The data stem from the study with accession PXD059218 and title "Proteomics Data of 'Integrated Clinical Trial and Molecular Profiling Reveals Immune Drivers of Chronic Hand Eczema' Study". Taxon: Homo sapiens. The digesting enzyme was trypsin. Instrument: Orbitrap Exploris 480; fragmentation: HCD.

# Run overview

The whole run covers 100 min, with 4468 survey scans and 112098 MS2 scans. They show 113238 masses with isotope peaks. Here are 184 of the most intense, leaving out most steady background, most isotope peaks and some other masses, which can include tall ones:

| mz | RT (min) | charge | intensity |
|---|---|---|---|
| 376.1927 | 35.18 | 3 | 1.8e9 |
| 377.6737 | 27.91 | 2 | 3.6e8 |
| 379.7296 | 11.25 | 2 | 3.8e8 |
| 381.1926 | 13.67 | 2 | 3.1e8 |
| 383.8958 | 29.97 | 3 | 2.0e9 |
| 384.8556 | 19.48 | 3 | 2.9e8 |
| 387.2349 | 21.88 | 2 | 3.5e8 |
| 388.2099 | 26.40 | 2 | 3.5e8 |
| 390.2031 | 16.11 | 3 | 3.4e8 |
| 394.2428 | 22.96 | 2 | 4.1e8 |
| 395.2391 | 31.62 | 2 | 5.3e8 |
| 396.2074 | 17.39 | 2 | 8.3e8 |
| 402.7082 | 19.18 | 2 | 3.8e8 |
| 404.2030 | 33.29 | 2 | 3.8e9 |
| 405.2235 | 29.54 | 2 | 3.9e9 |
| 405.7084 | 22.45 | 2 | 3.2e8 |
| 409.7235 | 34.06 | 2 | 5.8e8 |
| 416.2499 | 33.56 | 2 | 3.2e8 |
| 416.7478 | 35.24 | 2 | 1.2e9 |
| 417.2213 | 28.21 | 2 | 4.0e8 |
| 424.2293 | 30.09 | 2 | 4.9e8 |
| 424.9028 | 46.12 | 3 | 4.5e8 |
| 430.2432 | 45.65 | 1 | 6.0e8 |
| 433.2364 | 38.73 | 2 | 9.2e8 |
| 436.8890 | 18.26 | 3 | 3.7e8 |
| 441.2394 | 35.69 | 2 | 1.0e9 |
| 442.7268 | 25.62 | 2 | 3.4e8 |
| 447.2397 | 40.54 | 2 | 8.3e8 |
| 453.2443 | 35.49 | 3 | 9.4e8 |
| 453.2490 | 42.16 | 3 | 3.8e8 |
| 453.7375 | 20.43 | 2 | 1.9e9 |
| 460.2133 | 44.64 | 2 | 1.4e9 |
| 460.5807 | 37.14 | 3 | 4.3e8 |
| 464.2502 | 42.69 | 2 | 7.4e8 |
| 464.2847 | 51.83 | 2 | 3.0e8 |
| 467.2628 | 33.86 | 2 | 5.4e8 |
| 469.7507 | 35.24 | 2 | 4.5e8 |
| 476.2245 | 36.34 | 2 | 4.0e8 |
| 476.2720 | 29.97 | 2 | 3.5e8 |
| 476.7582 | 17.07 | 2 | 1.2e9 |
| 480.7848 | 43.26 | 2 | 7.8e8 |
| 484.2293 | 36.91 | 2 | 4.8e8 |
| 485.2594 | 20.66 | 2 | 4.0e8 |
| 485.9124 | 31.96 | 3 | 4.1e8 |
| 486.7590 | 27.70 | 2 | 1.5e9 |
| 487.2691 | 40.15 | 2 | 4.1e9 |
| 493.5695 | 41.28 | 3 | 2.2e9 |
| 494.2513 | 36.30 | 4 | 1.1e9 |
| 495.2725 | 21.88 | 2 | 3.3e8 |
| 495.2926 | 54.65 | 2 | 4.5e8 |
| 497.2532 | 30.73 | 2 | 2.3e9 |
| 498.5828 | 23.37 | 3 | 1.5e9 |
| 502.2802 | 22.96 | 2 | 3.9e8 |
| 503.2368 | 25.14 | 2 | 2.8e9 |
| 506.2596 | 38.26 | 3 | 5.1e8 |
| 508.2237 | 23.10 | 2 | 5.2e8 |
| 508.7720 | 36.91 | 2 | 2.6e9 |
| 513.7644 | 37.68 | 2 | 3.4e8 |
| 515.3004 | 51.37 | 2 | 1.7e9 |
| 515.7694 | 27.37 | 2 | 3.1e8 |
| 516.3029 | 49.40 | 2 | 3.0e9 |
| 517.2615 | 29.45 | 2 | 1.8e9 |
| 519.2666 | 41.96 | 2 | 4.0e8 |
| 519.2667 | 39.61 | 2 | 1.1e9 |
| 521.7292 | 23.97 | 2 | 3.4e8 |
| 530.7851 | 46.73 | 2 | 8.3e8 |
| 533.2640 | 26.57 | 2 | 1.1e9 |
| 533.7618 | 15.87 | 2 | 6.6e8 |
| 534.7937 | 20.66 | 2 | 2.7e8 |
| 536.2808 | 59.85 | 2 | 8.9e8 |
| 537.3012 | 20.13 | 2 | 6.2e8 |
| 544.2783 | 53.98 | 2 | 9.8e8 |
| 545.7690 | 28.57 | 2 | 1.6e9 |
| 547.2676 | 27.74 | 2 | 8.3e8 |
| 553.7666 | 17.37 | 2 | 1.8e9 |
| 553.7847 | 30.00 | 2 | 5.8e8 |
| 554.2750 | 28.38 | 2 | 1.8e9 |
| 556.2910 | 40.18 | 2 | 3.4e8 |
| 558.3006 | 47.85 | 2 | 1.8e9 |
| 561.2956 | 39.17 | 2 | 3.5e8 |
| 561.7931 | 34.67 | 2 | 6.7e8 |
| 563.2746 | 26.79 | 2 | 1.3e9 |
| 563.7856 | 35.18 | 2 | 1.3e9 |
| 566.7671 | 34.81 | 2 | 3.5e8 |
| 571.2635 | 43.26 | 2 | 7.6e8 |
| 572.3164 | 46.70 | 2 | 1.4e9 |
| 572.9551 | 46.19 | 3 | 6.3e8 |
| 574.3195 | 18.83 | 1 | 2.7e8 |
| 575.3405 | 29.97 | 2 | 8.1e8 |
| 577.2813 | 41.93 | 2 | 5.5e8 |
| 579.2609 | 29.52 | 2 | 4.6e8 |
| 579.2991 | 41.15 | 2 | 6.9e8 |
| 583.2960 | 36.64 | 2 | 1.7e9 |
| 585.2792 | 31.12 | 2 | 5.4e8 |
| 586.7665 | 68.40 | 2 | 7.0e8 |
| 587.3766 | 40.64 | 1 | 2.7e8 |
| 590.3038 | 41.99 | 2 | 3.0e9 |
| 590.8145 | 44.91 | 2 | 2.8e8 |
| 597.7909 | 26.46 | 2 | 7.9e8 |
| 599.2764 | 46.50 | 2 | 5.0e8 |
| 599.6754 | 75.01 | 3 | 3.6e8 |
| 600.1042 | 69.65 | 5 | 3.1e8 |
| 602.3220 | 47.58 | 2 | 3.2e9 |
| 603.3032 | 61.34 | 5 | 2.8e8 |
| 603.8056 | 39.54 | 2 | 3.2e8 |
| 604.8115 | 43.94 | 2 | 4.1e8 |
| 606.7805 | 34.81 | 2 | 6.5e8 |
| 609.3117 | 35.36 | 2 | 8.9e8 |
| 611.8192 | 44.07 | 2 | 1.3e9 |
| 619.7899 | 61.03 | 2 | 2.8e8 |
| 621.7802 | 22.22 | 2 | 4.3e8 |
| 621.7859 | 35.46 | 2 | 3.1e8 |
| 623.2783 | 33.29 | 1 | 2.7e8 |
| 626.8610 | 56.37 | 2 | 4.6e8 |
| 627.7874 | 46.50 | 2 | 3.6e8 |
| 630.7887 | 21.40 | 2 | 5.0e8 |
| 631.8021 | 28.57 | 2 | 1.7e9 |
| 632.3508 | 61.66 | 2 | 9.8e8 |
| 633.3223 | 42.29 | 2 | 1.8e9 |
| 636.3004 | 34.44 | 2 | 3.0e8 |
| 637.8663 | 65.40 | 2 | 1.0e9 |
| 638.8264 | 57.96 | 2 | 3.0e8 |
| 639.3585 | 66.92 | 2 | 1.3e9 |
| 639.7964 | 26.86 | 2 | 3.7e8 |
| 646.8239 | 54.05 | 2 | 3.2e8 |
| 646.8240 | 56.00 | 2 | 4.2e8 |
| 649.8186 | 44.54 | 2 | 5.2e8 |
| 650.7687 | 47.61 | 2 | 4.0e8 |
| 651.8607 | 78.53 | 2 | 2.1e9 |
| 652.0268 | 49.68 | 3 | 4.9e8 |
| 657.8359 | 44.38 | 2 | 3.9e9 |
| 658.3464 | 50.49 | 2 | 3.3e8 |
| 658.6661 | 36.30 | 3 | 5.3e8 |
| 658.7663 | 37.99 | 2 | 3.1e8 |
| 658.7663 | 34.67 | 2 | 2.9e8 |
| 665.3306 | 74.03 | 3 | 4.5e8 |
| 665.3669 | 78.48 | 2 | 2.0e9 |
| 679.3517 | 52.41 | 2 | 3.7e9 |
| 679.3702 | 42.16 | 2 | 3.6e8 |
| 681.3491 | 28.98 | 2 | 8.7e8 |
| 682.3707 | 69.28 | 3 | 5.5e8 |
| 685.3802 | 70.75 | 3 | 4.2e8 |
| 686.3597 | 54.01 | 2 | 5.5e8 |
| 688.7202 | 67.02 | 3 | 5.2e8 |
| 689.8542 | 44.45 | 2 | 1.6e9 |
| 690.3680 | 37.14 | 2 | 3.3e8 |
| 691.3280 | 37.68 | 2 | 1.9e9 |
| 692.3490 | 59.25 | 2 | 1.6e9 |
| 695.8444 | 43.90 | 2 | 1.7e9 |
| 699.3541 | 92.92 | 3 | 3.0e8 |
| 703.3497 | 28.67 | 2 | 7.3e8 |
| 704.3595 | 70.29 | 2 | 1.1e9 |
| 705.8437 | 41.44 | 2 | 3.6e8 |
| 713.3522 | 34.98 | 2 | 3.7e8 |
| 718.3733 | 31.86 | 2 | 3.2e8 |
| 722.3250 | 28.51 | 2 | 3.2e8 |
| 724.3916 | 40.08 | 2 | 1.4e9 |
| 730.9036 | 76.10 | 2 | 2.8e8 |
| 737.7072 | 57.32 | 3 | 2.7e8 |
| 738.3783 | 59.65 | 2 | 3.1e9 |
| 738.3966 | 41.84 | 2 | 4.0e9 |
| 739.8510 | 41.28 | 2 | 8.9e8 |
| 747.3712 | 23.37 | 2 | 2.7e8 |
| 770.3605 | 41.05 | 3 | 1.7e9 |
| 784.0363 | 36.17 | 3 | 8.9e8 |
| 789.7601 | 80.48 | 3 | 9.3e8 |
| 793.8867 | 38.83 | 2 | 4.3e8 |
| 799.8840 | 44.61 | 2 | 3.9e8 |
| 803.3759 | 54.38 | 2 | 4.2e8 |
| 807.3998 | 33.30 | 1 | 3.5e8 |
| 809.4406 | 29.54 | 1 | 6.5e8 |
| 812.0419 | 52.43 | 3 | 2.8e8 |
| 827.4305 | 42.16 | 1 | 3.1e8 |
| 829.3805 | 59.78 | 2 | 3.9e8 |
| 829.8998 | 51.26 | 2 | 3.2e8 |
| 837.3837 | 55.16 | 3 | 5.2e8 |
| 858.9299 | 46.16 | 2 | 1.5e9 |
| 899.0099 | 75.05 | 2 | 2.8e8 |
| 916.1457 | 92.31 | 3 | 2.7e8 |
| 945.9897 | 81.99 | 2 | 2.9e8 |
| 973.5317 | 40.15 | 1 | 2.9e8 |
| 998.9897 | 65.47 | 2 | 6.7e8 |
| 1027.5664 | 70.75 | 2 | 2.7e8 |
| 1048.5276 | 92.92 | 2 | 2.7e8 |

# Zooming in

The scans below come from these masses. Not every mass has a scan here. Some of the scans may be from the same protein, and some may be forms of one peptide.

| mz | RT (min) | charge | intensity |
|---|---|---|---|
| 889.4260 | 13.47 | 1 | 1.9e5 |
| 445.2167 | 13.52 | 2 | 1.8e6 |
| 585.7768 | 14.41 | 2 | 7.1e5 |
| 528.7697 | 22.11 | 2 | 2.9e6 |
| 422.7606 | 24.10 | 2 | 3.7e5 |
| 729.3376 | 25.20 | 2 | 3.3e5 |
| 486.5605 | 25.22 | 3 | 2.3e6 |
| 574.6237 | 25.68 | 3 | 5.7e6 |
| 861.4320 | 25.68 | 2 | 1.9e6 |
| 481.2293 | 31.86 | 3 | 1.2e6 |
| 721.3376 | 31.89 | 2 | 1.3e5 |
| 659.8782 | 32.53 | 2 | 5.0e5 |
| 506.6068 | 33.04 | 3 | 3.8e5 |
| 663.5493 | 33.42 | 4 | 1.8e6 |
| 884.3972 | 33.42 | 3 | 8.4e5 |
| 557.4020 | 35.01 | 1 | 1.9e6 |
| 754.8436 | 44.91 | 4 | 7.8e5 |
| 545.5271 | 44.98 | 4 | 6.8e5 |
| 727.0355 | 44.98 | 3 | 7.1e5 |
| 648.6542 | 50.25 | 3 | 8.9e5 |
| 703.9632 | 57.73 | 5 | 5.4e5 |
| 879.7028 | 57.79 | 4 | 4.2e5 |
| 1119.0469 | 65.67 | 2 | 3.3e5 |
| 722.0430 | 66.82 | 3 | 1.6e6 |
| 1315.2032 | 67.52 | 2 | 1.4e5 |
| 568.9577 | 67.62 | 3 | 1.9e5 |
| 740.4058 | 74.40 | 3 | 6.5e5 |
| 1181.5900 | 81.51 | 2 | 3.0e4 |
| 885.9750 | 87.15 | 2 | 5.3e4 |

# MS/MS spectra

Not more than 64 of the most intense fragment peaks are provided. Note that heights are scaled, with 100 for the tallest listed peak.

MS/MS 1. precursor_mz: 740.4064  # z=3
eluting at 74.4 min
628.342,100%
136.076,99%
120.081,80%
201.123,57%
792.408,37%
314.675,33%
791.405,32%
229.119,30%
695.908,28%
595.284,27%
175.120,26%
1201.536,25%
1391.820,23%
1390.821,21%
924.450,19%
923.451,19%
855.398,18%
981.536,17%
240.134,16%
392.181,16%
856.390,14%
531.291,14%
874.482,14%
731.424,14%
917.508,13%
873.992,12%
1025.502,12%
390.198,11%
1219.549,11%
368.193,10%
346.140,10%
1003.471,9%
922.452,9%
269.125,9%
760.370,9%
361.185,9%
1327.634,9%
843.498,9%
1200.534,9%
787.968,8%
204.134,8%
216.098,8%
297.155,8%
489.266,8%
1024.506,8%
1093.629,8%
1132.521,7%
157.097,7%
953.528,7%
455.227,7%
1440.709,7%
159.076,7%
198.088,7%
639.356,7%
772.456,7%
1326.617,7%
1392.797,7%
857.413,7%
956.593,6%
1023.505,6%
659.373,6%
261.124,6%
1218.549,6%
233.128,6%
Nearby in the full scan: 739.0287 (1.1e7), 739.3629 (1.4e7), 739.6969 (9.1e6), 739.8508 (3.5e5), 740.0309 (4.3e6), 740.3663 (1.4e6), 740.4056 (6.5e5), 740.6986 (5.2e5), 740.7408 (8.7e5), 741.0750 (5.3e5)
Annotated peaks: 695.908 = y14++ | 981.536 = y21++ | 240.134 = b3-H2O | 731.424 = y15++ | 917.508 = y19++ | 873.992 = y18++ | 390.198 = y4 | 368.193 = b5-H2O | 843.498 = y9 | 787.968 = y16++ | 204.134 = y2 | 216.098 = int(GAS) | 297.155 = b4-H2O | 489.266 = y5 | 1093.629 = y11 | 455.227 = b6-H2O | 159.076 = b2 | 198.088 = int(GAS-H2O) | 772.456 = y8 | 659.373 = y7
Putative peptide: GTVGASGDLAPLSHLALGLVGEGK (very strong)
Source protein: Histidine ammonia-lyase (HAL, P42357)
Looks chimeric with: DLYANTVLSGGTTMYPGIADR, 3+, precursor 739.03. Ions: 175.120 = y1 | 229.119 = b2 | 361.185 = y3 | 392.181 = b3 | 531.291 = y5 | 628.342 = y6 | 791.405 = y7

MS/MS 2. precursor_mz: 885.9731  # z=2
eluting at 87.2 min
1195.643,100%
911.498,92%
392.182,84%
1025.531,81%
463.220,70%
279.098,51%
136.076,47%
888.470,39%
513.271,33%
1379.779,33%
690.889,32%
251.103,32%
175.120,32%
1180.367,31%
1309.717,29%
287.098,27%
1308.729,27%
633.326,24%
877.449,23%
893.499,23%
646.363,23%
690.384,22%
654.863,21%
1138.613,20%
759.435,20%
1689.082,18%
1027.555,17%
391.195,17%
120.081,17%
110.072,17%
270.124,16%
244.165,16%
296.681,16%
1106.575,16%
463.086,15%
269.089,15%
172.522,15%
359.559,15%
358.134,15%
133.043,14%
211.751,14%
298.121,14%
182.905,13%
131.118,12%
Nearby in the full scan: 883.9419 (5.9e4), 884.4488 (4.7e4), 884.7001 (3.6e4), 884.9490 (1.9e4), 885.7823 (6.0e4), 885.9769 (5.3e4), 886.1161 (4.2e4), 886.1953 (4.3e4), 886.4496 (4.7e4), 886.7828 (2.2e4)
Annotated peaks: 1195.643 = y11 | 392.182 = b3 | 1025.531 = y9 | 463.220 = b4 | 279.098 = b2 | 136.076 = Imm-Y | 888.470 = y8 | 513.271 = y9++ | 1379.779 = y13 | 690.889 = b13++ | 251.103 = a2 | 175.120 = y1 | 1308.729 = y12 | 633.326 = b6 | 877.449 = p-NH3++ | 646.363 = y6 | 690.384 = y13++ | 654.863 = y12++ | 1138.613 = y10 | 759.435 = y7 | 391.195 = y3 | 110.072 = Imm-H
Putative peptide: DYLAIGIHELAAISER (very strong)
Source protein: Histidine ammonia-lyase (HAL, P42357)

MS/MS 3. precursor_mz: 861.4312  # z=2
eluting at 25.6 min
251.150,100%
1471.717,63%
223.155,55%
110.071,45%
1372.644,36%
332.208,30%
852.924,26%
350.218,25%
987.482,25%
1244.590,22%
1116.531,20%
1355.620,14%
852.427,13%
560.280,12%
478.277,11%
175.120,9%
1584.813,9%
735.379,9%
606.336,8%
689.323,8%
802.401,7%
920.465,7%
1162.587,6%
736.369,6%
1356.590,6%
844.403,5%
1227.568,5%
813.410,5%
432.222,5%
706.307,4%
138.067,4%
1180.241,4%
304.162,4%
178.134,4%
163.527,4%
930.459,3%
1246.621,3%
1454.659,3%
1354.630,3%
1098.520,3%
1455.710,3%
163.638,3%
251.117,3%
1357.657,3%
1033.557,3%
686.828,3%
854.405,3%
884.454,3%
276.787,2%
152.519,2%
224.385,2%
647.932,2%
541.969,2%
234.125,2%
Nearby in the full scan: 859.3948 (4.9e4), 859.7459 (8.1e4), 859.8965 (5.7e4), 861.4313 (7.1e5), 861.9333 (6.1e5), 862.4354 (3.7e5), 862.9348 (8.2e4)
Annotated peaks: 251.150 = b2 | 1471.717 = y12 | 223.155 = a2 | 110.071 = Imm-H | 1372.644 = y11 | 332.208 = b3-H2O | 852.924 = p-NH3++ | 350.218 = b3 | 987.482 = y8 | 1244.590 = y10 | 1116.531 = y9 | 1355.620 = y11-NH3 | 852.427 = p-H2O++ | 560.280 = y4 | 478.277 = b4 | 175.120 = y1 | 1584.813 = y13 | 735.379 = b6 | 606.336 = b5 | 689.323 = y5 | 802.401 = y6 | 920.465 = b8 | 1162.587 = b10 | 736.369 = y12++ | 1227.568 = y10-NH3 | 432.222 = y3 | 304.162 = y2 | 930.459 = y7 | 1354.630 = y11-H2O | 1098.520 = y9-H2O | 1033.557 = b9 | 686.828 = y11++
Putative peptide: HLVQQEGQLEQQER (very strong)
Source protein: Involucrin (IVL, P07476)

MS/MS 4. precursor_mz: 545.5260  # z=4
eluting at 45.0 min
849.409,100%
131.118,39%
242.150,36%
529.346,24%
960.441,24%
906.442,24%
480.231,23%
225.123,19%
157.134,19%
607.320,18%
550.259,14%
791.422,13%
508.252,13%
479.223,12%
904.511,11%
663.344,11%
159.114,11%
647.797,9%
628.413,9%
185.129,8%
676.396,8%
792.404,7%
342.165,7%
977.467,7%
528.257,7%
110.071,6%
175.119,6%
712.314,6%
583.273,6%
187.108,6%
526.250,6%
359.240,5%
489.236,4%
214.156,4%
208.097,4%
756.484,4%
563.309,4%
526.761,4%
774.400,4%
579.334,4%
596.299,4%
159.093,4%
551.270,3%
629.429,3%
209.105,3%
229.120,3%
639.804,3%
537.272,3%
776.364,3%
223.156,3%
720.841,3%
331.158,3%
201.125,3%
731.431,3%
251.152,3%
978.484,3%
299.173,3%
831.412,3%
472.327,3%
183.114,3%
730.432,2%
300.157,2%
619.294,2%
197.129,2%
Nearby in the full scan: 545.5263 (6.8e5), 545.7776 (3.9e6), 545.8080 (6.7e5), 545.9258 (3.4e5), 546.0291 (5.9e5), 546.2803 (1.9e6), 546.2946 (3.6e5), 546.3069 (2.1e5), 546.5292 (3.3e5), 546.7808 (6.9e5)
Annotated peaks: 529.346 = y5 | 647.797 = b11++ | 628.413 = y6 | 110.071 = Imm-H | 175.119 = y1 | 712.314 = b12++ | 583.273 = b10++ | 526.250 = b9++ | 359.240 = y3 | 756.484 = y7 | 774.400 = b7 | 223.156 = a2 | 331.158 = b6++ | 251.152 = b2 | 472.327 = y4
Putative peptide: HIDSAHLYNNEEQVGLAIR (very strong)
Source protein: Aldo-keto reductase family 1 member C1 (AKR1C1, Q04828) (or a close relative)

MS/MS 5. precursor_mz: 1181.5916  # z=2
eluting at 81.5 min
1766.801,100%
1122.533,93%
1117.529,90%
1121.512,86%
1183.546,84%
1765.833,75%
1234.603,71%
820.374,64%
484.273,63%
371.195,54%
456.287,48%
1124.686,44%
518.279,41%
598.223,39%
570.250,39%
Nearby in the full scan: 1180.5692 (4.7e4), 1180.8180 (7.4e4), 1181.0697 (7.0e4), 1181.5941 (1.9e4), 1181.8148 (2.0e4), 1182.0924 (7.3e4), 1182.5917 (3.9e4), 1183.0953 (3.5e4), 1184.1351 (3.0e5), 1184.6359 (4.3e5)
Annotated peaks: 1121.512 = y10 | 1765.833 = y16 | 1234.603 = y11 | 820.374 = y7 | 484.273 = b5 | 371.195 = b4
Putative peptide: EGLALINGTQMITSLGC[Carbamidomethyl]EAVER (strong)
Source protein: Histidine ammonia-lyase (HAL, P42357)

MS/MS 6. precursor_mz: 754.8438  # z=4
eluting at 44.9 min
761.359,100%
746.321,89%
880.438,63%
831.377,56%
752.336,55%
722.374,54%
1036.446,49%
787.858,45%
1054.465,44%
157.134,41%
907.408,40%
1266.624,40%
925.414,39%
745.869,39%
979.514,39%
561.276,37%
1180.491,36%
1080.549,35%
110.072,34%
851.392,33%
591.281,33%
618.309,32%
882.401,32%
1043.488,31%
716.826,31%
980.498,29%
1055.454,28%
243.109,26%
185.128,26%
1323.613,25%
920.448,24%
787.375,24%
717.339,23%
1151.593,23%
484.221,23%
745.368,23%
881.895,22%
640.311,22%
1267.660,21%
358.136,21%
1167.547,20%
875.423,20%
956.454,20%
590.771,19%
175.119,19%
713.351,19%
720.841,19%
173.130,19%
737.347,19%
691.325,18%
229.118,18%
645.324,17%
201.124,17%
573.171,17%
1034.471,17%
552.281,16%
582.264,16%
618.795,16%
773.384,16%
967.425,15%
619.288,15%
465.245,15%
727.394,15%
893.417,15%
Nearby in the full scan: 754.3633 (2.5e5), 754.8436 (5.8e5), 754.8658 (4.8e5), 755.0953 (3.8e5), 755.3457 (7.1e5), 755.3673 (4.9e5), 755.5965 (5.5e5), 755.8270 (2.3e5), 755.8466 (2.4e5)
Annotated peaks: 831.377 = y16++ | 752.336 = y14++ | 1036.446 = b10-H2O | 787.858 = y15++ | 1054.465 = b10 | 157.134 = a2 | 925.414 = y18++ | 110.072 = Imm-H | 851.392 = y8 | 882.401 = y17++ isotope | 716.826 = y13++ | 185.128 = b2 | 484.221 = b9++ | 881.895 = y17++ | 1167.547 = b11 | 175.119 = y1 | 618.795 = b12-H2O++ | 967.425 = b9 | 893.417 = y18-CH4SO++
Putative peptide: ALC[Carbamidomethyl]HPSSVDSLSTSAATEDHVSM[Oxidation]GGWAAR (strong)
Source protein: Histidine ammonia-lyase (HAL, P42357)
Looks chimeric with: NQDATVYVGGLDEK, 2+, precursor 754.87. Ions: 243.109 = b2 | 358.136 = b3 | 618.309 = y6 | 880.438 = y8 | 979.514 = y9 | 1151.593 = y11 | 1266.624 = y12

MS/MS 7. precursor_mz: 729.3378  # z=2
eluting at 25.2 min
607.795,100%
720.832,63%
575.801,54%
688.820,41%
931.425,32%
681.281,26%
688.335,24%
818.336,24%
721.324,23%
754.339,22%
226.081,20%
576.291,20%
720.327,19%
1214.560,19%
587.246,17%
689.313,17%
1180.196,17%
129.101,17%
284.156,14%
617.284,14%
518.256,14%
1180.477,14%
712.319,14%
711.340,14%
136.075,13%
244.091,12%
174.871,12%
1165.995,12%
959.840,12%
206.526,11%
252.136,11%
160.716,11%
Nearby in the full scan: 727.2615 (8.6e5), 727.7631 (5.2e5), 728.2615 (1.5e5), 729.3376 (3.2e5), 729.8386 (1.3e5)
Annotated peaks: 607.795 = y10++ | 720.832 = p-NH3++ | 931.425 = y7 | 681.281 = y5 | 818.336 = y6 | 754.339 = y6-CH4SO | 226.081 = b2-H2O | 720.327 = p-H2O++ | 1214.560 = y10 | 284.156 = int(PSV) | 617.284 = y5-CH4SO | 244.091 = b2
Putative peptide: QDPSVLHTEEM[Oxidation]R (strong)
Source protein: Hsc70-interacting protein (ST13, P50502) (or a close relative)

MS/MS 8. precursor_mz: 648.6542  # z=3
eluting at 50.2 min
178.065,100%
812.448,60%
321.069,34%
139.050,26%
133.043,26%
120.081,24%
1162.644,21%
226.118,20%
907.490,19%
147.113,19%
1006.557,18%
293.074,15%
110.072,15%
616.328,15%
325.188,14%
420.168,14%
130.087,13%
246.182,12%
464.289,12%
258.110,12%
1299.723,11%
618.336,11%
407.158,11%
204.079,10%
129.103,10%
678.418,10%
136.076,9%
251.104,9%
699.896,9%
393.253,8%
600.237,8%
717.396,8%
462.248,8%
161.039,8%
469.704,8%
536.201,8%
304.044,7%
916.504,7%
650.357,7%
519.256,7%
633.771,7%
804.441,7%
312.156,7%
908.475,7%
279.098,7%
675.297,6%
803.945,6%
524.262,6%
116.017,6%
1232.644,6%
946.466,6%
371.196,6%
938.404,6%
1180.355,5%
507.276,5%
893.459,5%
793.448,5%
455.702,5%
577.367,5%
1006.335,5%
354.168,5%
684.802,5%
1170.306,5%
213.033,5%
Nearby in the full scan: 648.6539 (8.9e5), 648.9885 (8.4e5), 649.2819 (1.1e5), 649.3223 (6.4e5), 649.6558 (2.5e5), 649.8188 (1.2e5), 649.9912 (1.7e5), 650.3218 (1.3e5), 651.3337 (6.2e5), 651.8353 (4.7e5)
Annotated peaks: 812.448 = y15++ | 321.069 = b2 | 133.043 = a1 | 120.081 = Imm-F | 1162.644 = y11 | 226.118 = int(PQ) | 907.490 = y8 | 147.113 = y1 | 1006.557 = y9 | 293.074 = a2 | 110.072 = Imm-H | 325.188 = int(PQV) | 420.168 = b7++ | 130.087 = y1-NH3 | 246.182 = y2 | 464.289 = y4 | 1299.723 = y12 | 618.336 = int(PQVHGV) | 129.103 = y1-H2O | 678.418 = y6 | 699.896 = y13++ | 393.253 = y3 | 462.248 = int(PQVH) | 469.704 = b8++ | 650.357 = y12++ | 633.771 = b11++ | 804.441 = y15-NH3++ isotope | 675.297 = b12-H2O++ | 803.945 = y15-NH3++ | 938.404 = b8 | 793.448 = y7 | 577.367 = y5
Putative peptide: C[Carbamidomethyl]C[Carbamidomethyl]PQVHGVVNDTIAFVK (very strong)
Source protein: Histidine ammonia-lyase (HAL, P42357)

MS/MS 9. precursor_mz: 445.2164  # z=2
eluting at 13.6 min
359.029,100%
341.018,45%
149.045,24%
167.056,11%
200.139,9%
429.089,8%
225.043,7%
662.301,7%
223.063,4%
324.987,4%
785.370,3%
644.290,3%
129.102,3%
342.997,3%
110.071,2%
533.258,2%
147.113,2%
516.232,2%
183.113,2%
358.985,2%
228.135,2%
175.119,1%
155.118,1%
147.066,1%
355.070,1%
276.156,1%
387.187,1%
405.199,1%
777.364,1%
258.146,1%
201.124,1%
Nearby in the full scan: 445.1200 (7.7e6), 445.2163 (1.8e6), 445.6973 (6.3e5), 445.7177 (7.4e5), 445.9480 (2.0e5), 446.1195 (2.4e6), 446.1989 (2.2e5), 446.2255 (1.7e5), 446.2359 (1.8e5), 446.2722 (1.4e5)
Annotated peaks: 200.139 = a2 | 662.301 = y5 | 644.290 = y5-H2O | 129.102 = y1-H2O | 533.258 = y4 | 147.113 = y1 | 516.232 = y4-NH3 | 228.135 = b2 | 276.156 = y2 | 387.187 = y3-H2O | 405.199 = y3 | 258.146 = y2-H2O
Putative peptide: NLEQEEK (strong)
Source protein: Involucrin (IVL, P07476)

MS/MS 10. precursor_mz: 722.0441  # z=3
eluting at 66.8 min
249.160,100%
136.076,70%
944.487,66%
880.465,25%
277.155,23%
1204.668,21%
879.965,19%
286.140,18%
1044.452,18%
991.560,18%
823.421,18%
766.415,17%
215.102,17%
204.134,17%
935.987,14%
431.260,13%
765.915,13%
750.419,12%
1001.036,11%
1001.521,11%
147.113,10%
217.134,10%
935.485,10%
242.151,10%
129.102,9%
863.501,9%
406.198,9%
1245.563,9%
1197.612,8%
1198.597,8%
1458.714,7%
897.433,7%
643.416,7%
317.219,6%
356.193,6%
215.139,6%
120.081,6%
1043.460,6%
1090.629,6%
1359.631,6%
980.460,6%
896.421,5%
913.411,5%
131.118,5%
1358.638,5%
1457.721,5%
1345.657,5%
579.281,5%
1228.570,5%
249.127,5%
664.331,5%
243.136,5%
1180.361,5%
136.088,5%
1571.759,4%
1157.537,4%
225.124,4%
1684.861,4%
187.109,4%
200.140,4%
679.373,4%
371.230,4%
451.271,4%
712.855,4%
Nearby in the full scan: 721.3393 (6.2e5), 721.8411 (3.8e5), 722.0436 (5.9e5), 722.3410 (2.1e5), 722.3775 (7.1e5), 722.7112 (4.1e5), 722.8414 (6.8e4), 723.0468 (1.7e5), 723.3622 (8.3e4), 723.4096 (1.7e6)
Annotated peaks: 249.160 = a2 | 136.076 = Imm-Y | 944.487 = y17++ | 880.465 = y16++ isotope | 277.155 = b2 | 879.965 = y16++ | 286.140 = int(LDG) | 823.421 = y15++ | 766.415 = y14++ isotope | 204.134 = y2 | 935.987 = y17-H2O++ isotope | 431.260 = y4 | 765.915 = y14++ | 1001.036 = y18++ | 147.113 = y1 | 935.485 = y17-H2O++ | 129.102 = y1-H2O | 406.198 = b3 | 643.416 = y6 | 317.219 = y3 | 215.139 = int(LT) | 243.136 = int(IE) | 225.124 = int(IE-H2O) | 187.109 = y2-NH3
Putative peptide: YIELDGDRLTTEDLVNLGK (very strong)
Source protein: Histidine ammonia-lyase (HAL, P42357)

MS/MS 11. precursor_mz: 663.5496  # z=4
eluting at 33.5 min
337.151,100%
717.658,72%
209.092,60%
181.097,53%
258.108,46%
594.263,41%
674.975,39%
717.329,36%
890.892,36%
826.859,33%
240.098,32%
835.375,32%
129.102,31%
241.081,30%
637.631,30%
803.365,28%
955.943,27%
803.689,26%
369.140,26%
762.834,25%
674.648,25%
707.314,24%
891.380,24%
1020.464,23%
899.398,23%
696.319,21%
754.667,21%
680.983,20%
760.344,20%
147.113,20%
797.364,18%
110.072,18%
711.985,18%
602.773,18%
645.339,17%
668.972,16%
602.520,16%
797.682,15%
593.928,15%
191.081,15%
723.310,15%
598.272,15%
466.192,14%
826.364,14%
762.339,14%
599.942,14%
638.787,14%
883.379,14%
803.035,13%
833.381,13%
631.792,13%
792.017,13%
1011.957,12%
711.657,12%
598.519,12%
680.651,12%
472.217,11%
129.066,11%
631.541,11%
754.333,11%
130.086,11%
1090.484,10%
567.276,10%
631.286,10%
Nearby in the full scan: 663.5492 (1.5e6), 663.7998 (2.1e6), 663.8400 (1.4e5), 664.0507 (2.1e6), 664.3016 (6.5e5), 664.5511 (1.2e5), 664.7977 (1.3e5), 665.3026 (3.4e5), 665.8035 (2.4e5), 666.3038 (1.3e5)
Annotated peaks: 337.151 = b3-H2O | 209.092 = b2-H2O | 258.108 = int(QE) | 594.263 = b5-H2O | 890.892 = y13-NH3++ | 826.859 = y12-NH3++ | 240.098 = int(QE-H2O) | 835.375 = y12++ | 129.102 = y1-H2O | 637.631 = y14+++ | 955.943 = y14++ | 762.834 = y11-NH3++ | 707.314 = y10++ | 1020.464 = y15++ | 899.398 = y13++ | 696.319 = y5 | 680.983 = y15+++ isotope | 147.113 = y1 | 110.072 = Imm-H | 466.192 = b4-H2O | 826.364 = y12-H2O++ | 762.339 = y11-H2O++ | 599.942 = y13+++ | 638.787 = y9++ | 833.381 = y6 | 631.792 = y19++++ 2nd isotope | 1011.957 = y15-NH3++ | 680.651 = y15+++ | 472.217 = y7-H2O++ | 631.541 = y19++++ isotope | 130.086 = y1-NH3 | 1090.484 = y8 | 567.276 = y4 | 631.286 = y19++++
Putative peptide: EPQEQELQQQHWEQHEEYQK (very strong)
Source protein: Involucrin (IVL, P07476)

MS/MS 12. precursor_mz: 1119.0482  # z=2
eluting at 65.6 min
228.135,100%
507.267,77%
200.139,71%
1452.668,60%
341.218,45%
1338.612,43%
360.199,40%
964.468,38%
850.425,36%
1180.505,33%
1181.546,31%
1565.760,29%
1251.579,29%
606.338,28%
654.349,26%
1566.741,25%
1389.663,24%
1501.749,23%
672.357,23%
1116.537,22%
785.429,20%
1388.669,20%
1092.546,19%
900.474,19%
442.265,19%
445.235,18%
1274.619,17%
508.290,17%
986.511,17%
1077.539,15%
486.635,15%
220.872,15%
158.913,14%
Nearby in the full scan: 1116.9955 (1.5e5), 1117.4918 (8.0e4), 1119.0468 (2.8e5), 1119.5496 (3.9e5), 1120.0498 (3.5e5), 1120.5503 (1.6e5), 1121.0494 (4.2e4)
Annotated peaks: 228.135 = b2 | 507.267 = y4 | 200.139 = a2 | 1452.668 = y13 | 341.218 = b3 | 1338.612 = y12 | 360.199 = y3 | 964.468 = y8 | 850.425 = y7 | 1565.760 = y14 | 1251.579 = y11 | 606.338 = y5 | 654.349 = b6-H2O | 1501.749 = y14-CH4SO | 672.357 = b6 | 1116.537 = y10-CH4SO | 900.474 = y8-CH4SO | 442.265 = b4 | 1274.619 = y12-CH4SO | 986.511 = b9
Putative peptide: NIITTELNSATDNPM[Oxidation]VFANR (very strong)
Source protein: Histidine ammonia-lyase (HAL, P42357)

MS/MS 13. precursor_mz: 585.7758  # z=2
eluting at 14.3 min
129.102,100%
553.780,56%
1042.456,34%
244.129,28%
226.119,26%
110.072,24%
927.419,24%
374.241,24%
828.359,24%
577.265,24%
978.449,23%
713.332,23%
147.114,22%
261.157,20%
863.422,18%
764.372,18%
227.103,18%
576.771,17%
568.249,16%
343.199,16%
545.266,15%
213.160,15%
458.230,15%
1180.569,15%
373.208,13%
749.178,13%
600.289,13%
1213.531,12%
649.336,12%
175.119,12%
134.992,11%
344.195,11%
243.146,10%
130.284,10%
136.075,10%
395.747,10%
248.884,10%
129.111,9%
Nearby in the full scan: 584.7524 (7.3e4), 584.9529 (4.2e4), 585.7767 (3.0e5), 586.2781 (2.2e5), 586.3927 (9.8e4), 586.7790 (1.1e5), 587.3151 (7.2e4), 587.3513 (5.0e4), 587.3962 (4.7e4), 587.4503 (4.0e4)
Annotated peaks: 129.102 = y1-H2O | 1042.456 = y9 | 244.129 = b2 | 226.119 = b2-H2O | 828.359 = y7 | 577.265 = p-NH3++ | 713.332 = y6 | 147.114 = y1 | 261.157 = y2 | 227.103 = b2-NH3 | 576.771 = p-H2O++ | 343.199 = b3 | 458.230 = b4 | 243.146 = y2-H2O | 136.075 = Imm-Y
Putative peptide: KDVDSAYMNK (moderate); else KDVDAAYM[Oxidation]NK (very weak)

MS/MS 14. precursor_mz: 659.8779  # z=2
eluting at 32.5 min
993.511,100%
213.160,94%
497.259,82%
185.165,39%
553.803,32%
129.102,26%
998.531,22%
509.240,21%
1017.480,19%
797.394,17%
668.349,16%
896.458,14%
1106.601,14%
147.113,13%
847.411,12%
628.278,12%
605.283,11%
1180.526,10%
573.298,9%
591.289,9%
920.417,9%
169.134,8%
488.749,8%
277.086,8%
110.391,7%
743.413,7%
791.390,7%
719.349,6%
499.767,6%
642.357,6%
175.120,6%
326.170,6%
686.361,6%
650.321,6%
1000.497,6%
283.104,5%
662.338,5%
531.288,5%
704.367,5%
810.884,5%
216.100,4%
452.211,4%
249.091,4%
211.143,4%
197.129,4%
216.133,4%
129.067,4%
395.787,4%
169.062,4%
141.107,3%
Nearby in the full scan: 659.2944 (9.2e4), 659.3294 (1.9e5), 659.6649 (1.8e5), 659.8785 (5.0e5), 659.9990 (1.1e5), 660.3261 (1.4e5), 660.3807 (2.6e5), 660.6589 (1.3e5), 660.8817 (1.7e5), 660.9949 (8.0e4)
Annotated peaks: 993.511 = y8 | 213.160 = b2 | 497.259 = y8++ | 185.165 = a2 | 553.803 = y9++ | 129.102 = y1-H2O | 797.394 = y6 | 668.349 = y5 | 896.458 = y7 | 1106.601 = y9 | 147.113 = y1 | 591.289 = int(PVEHQ) | 169.134 = int(PV-CO) | 488.749 = y8-NH3++ | 719.349 = int(PVEHQQ) | 326.170 = int(PVE) | 531.288 = y4 | 211.143 = int(LP) | 197.129 = int(PV)
Putative peptide: VLLPVEHQQQK (very strong)
Source protein: Involucrin (IVL, P07476)

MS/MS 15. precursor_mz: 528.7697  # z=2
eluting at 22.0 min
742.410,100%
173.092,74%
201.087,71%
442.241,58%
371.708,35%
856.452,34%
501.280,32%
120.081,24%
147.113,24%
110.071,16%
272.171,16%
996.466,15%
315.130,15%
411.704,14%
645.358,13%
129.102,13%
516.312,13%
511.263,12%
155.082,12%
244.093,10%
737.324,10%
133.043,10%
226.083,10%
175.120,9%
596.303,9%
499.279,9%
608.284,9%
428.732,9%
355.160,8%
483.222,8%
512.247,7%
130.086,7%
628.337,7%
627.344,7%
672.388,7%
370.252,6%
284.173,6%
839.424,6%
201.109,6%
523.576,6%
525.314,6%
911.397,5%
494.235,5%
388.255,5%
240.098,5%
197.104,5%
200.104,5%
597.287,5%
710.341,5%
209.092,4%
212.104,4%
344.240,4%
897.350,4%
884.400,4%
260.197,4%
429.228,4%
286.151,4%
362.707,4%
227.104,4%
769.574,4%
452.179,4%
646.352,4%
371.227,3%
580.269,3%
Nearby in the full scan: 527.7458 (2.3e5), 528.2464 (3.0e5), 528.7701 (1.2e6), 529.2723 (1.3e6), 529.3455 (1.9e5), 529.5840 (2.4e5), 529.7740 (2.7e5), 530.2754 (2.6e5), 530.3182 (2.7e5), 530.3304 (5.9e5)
Annotated peaks: 742.410 = y6 | 173.092 = a2 | 201.087 = b2 | 371.708 = y6++ | 856.452 = y7 | 147.113 = y1 | 315.130 = b3 | 645.358 = y5 | 129.102 = y1-H2O | 516.312 = y4 | 244.093 = int(EN) | 226.083 = int(EN-H2O) | 596.303 = int(PEQQL) | 428.732 = y7++ | 355.160 = int(PEQ) | 483.222 = int(PEQQ) | 130.086 = y1-NH3 | 627.344 = y5-H2O | 839.424 = y7-NH3 | 388.255 = y3 | 209.092 = int(PE-H2O) | 212.104 = int(NP) | 260.197 = y2 | 362.707 = y6-H2O++ | 227.104 = int(PE) | 371.227 = y3-NH3
Putative peptide: AENPEQQLK (very strong)
Source protein: Involucrin (IVL, P07476)

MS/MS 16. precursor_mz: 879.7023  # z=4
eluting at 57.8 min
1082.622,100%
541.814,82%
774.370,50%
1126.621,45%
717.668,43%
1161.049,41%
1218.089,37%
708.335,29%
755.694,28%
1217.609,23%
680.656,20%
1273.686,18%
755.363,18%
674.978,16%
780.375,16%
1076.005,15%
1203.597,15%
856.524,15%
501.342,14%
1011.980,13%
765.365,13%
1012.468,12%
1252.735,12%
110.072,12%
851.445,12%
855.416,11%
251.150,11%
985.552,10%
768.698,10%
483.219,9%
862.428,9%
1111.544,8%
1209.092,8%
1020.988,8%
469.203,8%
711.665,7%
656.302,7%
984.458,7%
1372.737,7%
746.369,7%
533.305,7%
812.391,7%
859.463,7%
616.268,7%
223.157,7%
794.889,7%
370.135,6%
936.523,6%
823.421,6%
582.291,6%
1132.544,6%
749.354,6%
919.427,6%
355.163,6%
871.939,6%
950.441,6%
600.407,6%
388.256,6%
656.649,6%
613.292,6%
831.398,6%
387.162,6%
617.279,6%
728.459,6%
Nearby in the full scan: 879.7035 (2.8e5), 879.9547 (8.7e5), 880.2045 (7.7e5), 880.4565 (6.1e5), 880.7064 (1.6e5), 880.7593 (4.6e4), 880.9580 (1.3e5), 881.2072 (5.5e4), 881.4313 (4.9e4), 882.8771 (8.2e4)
Annotated peaks: 1082.622 = y9 | 541.814 = y9++ | 774.370 = b20+++ | 717.668 = b18+++ | 1161.049 = b20++ | 755.694 = b19+++ isotope | 1217.609 = b21++ | 755.363 = b19+++ | 674.978 = b17+++ | 1076.005 = b18++ | 856.524 = y7 | 501.342 = y4 | 1011.980 = b17++ | 765.365 = b6 | 1252.735 = y11 | 110.072 = Imm-H | 251.150 = b2 | 985.552 = y8 | 483.219 = int(PEQQ) | 1209.092 = b21-NH3++ | 656.302 = b11-H2O++ | 533.305 = y9-NH3++ | 223.157 = a2 | 582.291 = int(PEQQV) | 1132.544 = b19++ | 355.163 = int(PEQ) | 950.441 = b8 | 600.407 = y5 | 388.256 = y3 | 728.459 = y6
Putative peptide: HLEQQEGQLEHLEHQEGQLGLPEQQVLQLK (strong)
Source protein: Involucrin (IVL, P07476)

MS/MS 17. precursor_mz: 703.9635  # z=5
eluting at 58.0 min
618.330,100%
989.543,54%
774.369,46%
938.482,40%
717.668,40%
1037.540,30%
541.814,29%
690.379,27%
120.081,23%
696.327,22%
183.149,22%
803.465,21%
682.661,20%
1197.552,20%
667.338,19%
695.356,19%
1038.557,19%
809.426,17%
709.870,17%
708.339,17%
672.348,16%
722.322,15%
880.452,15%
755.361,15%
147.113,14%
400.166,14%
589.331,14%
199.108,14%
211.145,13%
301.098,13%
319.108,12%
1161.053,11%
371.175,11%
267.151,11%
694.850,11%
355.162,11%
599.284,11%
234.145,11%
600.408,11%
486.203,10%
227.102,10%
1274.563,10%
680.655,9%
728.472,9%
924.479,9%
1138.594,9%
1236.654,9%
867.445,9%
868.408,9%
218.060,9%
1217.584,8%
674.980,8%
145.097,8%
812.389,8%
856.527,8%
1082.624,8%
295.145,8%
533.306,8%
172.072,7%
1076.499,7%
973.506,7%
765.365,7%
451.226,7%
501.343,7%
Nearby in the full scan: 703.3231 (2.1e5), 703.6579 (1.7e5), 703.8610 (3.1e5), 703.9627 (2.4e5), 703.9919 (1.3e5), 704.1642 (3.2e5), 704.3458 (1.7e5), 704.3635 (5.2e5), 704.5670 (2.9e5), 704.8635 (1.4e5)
The same neutral mass as scan 16, in a different charge state and at about the same time. Recurring here: scan 16's b20+++, b21++, y4, y5, y6, y7, y9 and y9++.
Annotated peaks: 774.369 = b20+++ | 717.668 = b18+++ | 1037.540 = y18++ | 541.814 = y9++ | 755.361 = b19+++ | 147.113 = y1 | 1161.053 = b20++ | 355.162 = int(PEQ) | 600.408 = y5 | 728.472 = y6 | 1217.584 = b21++ | 674.980 = b17+++ | 856.527 = y7 | 1082.624 = y9 | 533.306 = y9-NH3++ | 501.343 = y4
Putative peptide: HLEQQEGQLEHLEHQEGQLGLPEQQVLQLK (strong)
Source protein: Involucrin (IVL, P07476)

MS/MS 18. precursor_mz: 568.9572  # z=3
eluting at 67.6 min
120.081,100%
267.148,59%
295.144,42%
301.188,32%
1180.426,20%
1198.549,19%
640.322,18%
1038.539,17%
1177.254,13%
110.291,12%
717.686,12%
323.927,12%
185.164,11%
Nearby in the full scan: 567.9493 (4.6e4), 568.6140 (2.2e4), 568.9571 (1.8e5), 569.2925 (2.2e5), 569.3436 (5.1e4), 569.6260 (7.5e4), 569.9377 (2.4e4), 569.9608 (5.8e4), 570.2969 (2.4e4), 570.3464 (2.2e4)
Annotated peaks: 120.081 = Imm-F | 267.148 = a2 | 295.144 = b2 | 301.188 = y3 | 640.322 = y6 | 1038.539 = y10
Putative peptide: FFVLC[Carbamidomethyl]GDLIHAMPGK (strong)
Source protein: Serine/threonine-protein phosphatase CPPED1 (CPPED1, Q9BRF8)

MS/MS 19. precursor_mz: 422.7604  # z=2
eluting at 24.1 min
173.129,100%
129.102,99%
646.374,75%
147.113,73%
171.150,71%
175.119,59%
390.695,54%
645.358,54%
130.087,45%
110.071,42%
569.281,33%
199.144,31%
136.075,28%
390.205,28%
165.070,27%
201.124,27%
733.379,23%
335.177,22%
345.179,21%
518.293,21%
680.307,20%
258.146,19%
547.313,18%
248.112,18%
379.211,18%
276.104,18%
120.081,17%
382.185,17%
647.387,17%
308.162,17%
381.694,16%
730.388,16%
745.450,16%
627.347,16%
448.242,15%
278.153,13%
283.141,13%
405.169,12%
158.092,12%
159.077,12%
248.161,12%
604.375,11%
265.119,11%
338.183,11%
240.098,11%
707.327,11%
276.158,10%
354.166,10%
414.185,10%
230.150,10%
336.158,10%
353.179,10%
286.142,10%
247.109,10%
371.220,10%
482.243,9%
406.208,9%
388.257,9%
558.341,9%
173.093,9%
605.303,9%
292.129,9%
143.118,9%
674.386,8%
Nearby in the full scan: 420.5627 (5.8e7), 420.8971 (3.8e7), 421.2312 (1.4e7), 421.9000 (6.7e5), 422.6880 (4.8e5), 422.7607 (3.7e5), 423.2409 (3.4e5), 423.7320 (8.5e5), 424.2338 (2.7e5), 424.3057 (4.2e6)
Annotated peaks: 129.102 = y1-H2O | 646.374 = y6 | 147.113 = y1 | 171.150 = a2 | 130.087 = y1-NH3 | 199.144 = b2 | 258.146 = y2-H2O | 547.313 = y5 | 745.450 = y7 | 448.242 = y4 | 276.158 = y2
Putative peptide: VVVVTAEK (very strong)
Source protein: Serine/threonine-protein phosphatase CPPED1 (CPPED1, Q9BRF8)

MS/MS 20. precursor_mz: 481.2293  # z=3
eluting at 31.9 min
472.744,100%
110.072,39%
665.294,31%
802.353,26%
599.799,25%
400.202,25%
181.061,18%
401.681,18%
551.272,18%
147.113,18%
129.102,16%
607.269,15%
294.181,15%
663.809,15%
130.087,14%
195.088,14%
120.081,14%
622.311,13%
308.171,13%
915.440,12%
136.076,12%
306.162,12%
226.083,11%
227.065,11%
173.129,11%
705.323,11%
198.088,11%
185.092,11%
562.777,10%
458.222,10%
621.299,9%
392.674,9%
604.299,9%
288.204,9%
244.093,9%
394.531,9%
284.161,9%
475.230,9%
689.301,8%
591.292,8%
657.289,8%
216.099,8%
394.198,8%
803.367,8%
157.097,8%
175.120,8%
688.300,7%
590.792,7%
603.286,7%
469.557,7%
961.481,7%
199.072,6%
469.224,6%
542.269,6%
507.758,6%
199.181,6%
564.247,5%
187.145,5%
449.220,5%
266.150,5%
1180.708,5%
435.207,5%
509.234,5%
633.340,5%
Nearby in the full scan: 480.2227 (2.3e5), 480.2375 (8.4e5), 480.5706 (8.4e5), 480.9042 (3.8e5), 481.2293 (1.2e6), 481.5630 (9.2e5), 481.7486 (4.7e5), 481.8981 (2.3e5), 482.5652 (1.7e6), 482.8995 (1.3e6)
Against scan 7, this peptide measures about 15.99 Da lighter. Recurring here: that scan's b2. Moved by the same mass, divided by the ion's charge: scan 7's y5 to 665.294, y6 to 802.353, y7 to 915.440, y10++ to 599.799.
Annotated peaks: 110.072 = Imm-H | 665.294 = y5 | 802.353 = y6 | 599.799 = y10++ | 400.202 = y10+++ | 401.681 = y6++ | 551.272 = y9++ | 915.440 = y7 | 306.162 = y2 | 226.083 = b2-H2O | 227.065 = b2-NH3 | 458.222 = y7++ | 392.674 = y6-H2O++ | 244.093 = b2 | 284.161 = int(PSV) | 475.230 = p-H2O+++ | 591.292 = y10-NH3++ | 216.099 = a2 | 175.120 = y1 | 590.792 = y10-H2O++ | 542.269 = y9-H2O++ | 507.758 = y8++ | 564.247 = y4 | 449.220 = y7-H2O++ | 266.150 = int(PSV-H2O) | 435.207 = y3 | 509.234 = b5-H2O
Putative peptide: QDPSVLHTEEMR (very strong)
Source protein: Hsc70-interacting protein (ST13, P50502) (or a close relative)

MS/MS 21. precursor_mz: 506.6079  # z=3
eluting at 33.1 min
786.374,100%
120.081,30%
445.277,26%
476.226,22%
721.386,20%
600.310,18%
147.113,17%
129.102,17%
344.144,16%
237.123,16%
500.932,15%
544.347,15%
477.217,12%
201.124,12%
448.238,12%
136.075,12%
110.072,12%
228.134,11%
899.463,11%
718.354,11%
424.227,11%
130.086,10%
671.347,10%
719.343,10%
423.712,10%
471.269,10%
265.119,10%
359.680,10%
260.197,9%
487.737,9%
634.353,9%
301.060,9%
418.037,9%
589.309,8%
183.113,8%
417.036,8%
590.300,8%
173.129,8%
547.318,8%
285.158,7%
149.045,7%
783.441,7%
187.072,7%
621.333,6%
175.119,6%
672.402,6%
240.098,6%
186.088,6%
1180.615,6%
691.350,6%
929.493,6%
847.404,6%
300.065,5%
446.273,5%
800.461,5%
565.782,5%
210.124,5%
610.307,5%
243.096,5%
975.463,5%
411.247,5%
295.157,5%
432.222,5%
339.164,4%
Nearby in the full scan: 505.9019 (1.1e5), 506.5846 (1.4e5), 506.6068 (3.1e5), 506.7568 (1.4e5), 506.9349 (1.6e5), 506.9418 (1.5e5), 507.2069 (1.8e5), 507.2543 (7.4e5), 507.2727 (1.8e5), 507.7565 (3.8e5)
Annotated peaks: 445.277 = y4 | 476.226 = b4-H2O | 147.113 = y1 | 129.102 = y1-H2O | 500.932 = p-NH3+++ | 544.347 = y5 | 110.072 = Imm-H | 228.134 = b2 | 718.354 = b6 | 130.086 = y1-NH3 | 423.712 = b7++ | 359.680 = b6++ | 260.197 = y2 | 487.737 = b8++ | 589.309 = b5-H2O | 590.300 = b5-NH3 | 285.158 = int(QVG) | 783.441 = y7-NH3 | 672.402 = y6 | 800.461 = y7 | 565.782 = b10++ | 210.124 = b2-H2O | 295.157 = b5-H2O++ | 339.164 = b3-H2O
Putative peptide: QVEHLE[Dehydrated]QQVGQLK (weak); else QVE[Dehydrated]HLEQQVGQLK (very weak)
Source protein: Involucrin (IVL, P07476)

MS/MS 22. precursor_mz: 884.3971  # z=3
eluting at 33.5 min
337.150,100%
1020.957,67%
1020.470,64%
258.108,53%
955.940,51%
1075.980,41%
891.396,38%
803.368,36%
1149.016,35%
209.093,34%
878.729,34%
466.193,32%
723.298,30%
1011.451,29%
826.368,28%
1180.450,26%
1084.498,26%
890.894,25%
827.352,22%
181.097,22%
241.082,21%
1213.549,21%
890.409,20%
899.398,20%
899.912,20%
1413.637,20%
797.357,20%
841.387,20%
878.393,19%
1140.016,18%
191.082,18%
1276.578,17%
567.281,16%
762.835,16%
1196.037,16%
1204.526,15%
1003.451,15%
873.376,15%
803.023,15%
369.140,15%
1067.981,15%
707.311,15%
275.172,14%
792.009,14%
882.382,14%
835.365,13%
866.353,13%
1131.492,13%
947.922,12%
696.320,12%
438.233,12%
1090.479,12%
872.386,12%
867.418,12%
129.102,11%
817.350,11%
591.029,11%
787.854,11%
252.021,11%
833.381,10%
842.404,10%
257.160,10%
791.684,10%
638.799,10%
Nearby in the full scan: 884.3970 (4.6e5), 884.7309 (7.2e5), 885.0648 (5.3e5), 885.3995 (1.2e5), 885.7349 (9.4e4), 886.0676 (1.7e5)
The same neutral mass as scan 11, in a different charge state and at about the same time. The peaks in common include scan 11's y5, y6, y8, y10++, y12++, y13++, y14++ and y15++.
Annotated peaks: 337.150 = b3-H2O | 1020.470 = y15++ | 258.108 = int(QE) | 955.940 = y14++ | 1075.980 = y16-NH3++ | 891.396 = y13-NH3++ isotope | 1149.016 = y17++ | 209.093 = b2-H2O | 878.729 = p-NH3+++ | 466.193 = b4-H2O | 723.298 = b6-H2O | 1011.451 = y15-H2O++ | 826.368 = y12-H2O++ | 1084.498 = y16++ | 890.894 = y13-NH3++ | 890.409 = y13-H2O++ | 899.398 = y13++ | 1413.637 = y10 | 841.387 = y19+++ | 878.393 = p-H2O+++ | 1140.016 = y17-H2O++ | 1276.578 = y9 | 567.281 = y4 | 762.835 = y11-NH3++ | 1204.526 = y18-NH3++ | 707.311 = y10++ | 275.172 = y2 | 835.365 = y12++ | 696.320 = y5 | 438.233 = y3 | 1090.479 = y8 | 129.102 = y1-H2O | 833.381 = y6 | 257.160 = y2-H2O
Putative peptide: EPQEQELQQQHWEQHEEYQK (very strong)
Source protein: Involucrin (IVL, P07476)

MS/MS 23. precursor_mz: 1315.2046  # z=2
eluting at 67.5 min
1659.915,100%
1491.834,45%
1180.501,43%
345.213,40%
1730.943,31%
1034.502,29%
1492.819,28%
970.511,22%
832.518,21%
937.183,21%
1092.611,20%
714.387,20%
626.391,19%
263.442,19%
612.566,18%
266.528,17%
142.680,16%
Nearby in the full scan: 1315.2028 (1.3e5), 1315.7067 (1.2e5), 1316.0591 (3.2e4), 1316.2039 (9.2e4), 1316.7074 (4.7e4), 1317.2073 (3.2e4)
Annotated peaks: 1659.915 = y16 | 1491.834 = y14 | 345.213 = y3 | 1730.943 = y17 | 970.511 = b9 | 1092.611 = y10-H2O | 626.391 = y6
Putative peptide: GQLEQPVFAPAPGQVQDIQPALPTK (weak)
Source protein: Involucrin (IVL, P07476), if the peptide is right

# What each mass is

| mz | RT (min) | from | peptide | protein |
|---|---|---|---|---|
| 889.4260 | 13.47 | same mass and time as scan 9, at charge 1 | NLEQEEK | IVL |
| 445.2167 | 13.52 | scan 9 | NLEQEEK | IVL |
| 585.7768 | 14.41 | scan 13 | KDVDSAYMNK (uncertain) | - |
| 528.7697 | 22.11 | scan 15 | AENPEQQLK | IVL |
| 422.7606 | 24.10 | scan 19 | VVVVTAEK | CPPED1 |
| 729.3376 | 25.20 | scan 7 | QDPSVLHTEEM[Oxidation]R | ST13 (or a close relative) |
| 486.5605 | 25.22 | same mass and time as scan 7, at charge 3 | QDPSVLHTEEM[Oxidation]R | ST13 (or a close relative) |
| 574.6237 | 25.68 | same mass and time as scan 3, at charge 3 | HLVQQEGQLEQQER | IVL |
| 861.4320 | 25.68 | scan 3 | HLVQQEGQLEQQER | IVL |
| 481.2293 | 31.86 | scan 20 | QDPSVLHTEEMR | ST13 (or a close relative) |
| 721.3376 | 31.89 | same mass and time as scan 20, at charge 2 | QDPSVLHTEEMR | ST13 (or a close relative) |
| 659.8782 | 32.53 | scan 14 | VLLPVEHQQQK | IVL |
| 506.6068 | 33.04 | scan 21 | QVEHLE[Dehydrated]QQVGQLK (site uncertain) | IVL |
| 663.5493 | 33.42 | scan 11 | EPQEQELQQQHWEQHEEYQK | IVL |
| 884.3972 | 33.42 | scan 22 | EPQEQELQQQHWEQHEEYQK | IVL |
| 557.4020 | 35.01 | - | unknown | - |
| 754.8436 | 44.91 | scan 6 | ALC[Carbamidomethyl]HPSSVDSLSTSAATEDHVSM[Oxidation]GGWAAR | HAL |
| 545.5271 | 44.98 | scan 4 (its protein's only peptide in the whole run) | HIDSAHLYNNEEQVGLAIR | AKR1C1 (or a close relative) (rests on one peptide) |
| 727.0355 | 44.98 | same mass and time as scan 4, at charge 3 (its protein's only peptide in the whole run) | HIDSAHLYNNEEQVGLAIR | AKR1C1 (or a close relative) (rests on one peptide) |
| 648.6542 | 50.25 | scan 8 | C[Carbamidomethyl]C[Carbamidomethyl]PQVHGVVNDTIAFVK | HAL |
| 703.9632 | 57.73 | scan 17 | HLEQQEGQLEHLEHQEGQLGLPEQQVLQLK | IVL |
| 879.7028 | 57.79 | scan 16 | HLEQQEGQLEHLEHQEGQLGLPEQQVLQLK | IVL |
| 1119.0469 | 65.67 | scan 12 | NIITTELNSATDNPM[Oxidation]VFANR | HAL |
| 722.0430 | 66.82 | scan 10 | YIELDGDRLTTEDLVNLGK | HAL |
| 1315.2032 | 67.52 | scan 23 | GQLEQPVFAPAPGQVQDIQPALPTK (uncertain) | IVL, if the peptide is right |
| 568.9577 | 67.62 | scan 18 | FFVLC[Carbamidomethyl]GDLIHAMPGK | CPPED1 |
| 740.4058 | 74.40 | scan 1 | GTVGASGDLAPLSHLALGLVGEGK | HAL |
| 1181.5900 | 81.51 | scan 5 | EGLALINGTQMITSLGC[Carbamidomethyl]EAVER | HAL |
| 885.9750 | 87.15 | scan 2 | DYLAIGIHELAAISER | HAL |

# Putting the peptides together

- Scans 1, 2, 5, 6, 8, 10 and 12: 7 peptides of Histidine ammonia-lyase (HAL, P42357). These scans cover residues 113-131, 249-272, 301-322, 399-435, 454-469 and 512-540 of its 657 residues.
- Scans 3, 9, 11, 14, 15, 16, 17, 21 and 22: 7 peptides of Involucrin (IVL, P07476). These scans cover residues 81-109, 345-374, 405-431, 462-468 and 565-575 of its 585 residues. Scan 23 may belong here too.
- Scans 18 and 19: 2 peptides of Serine/threonine-protein phosphatase CPPED1 (CPPED1, Q9BRF8). These scans cover residues 84-98 and 280-287 of its 314 residues.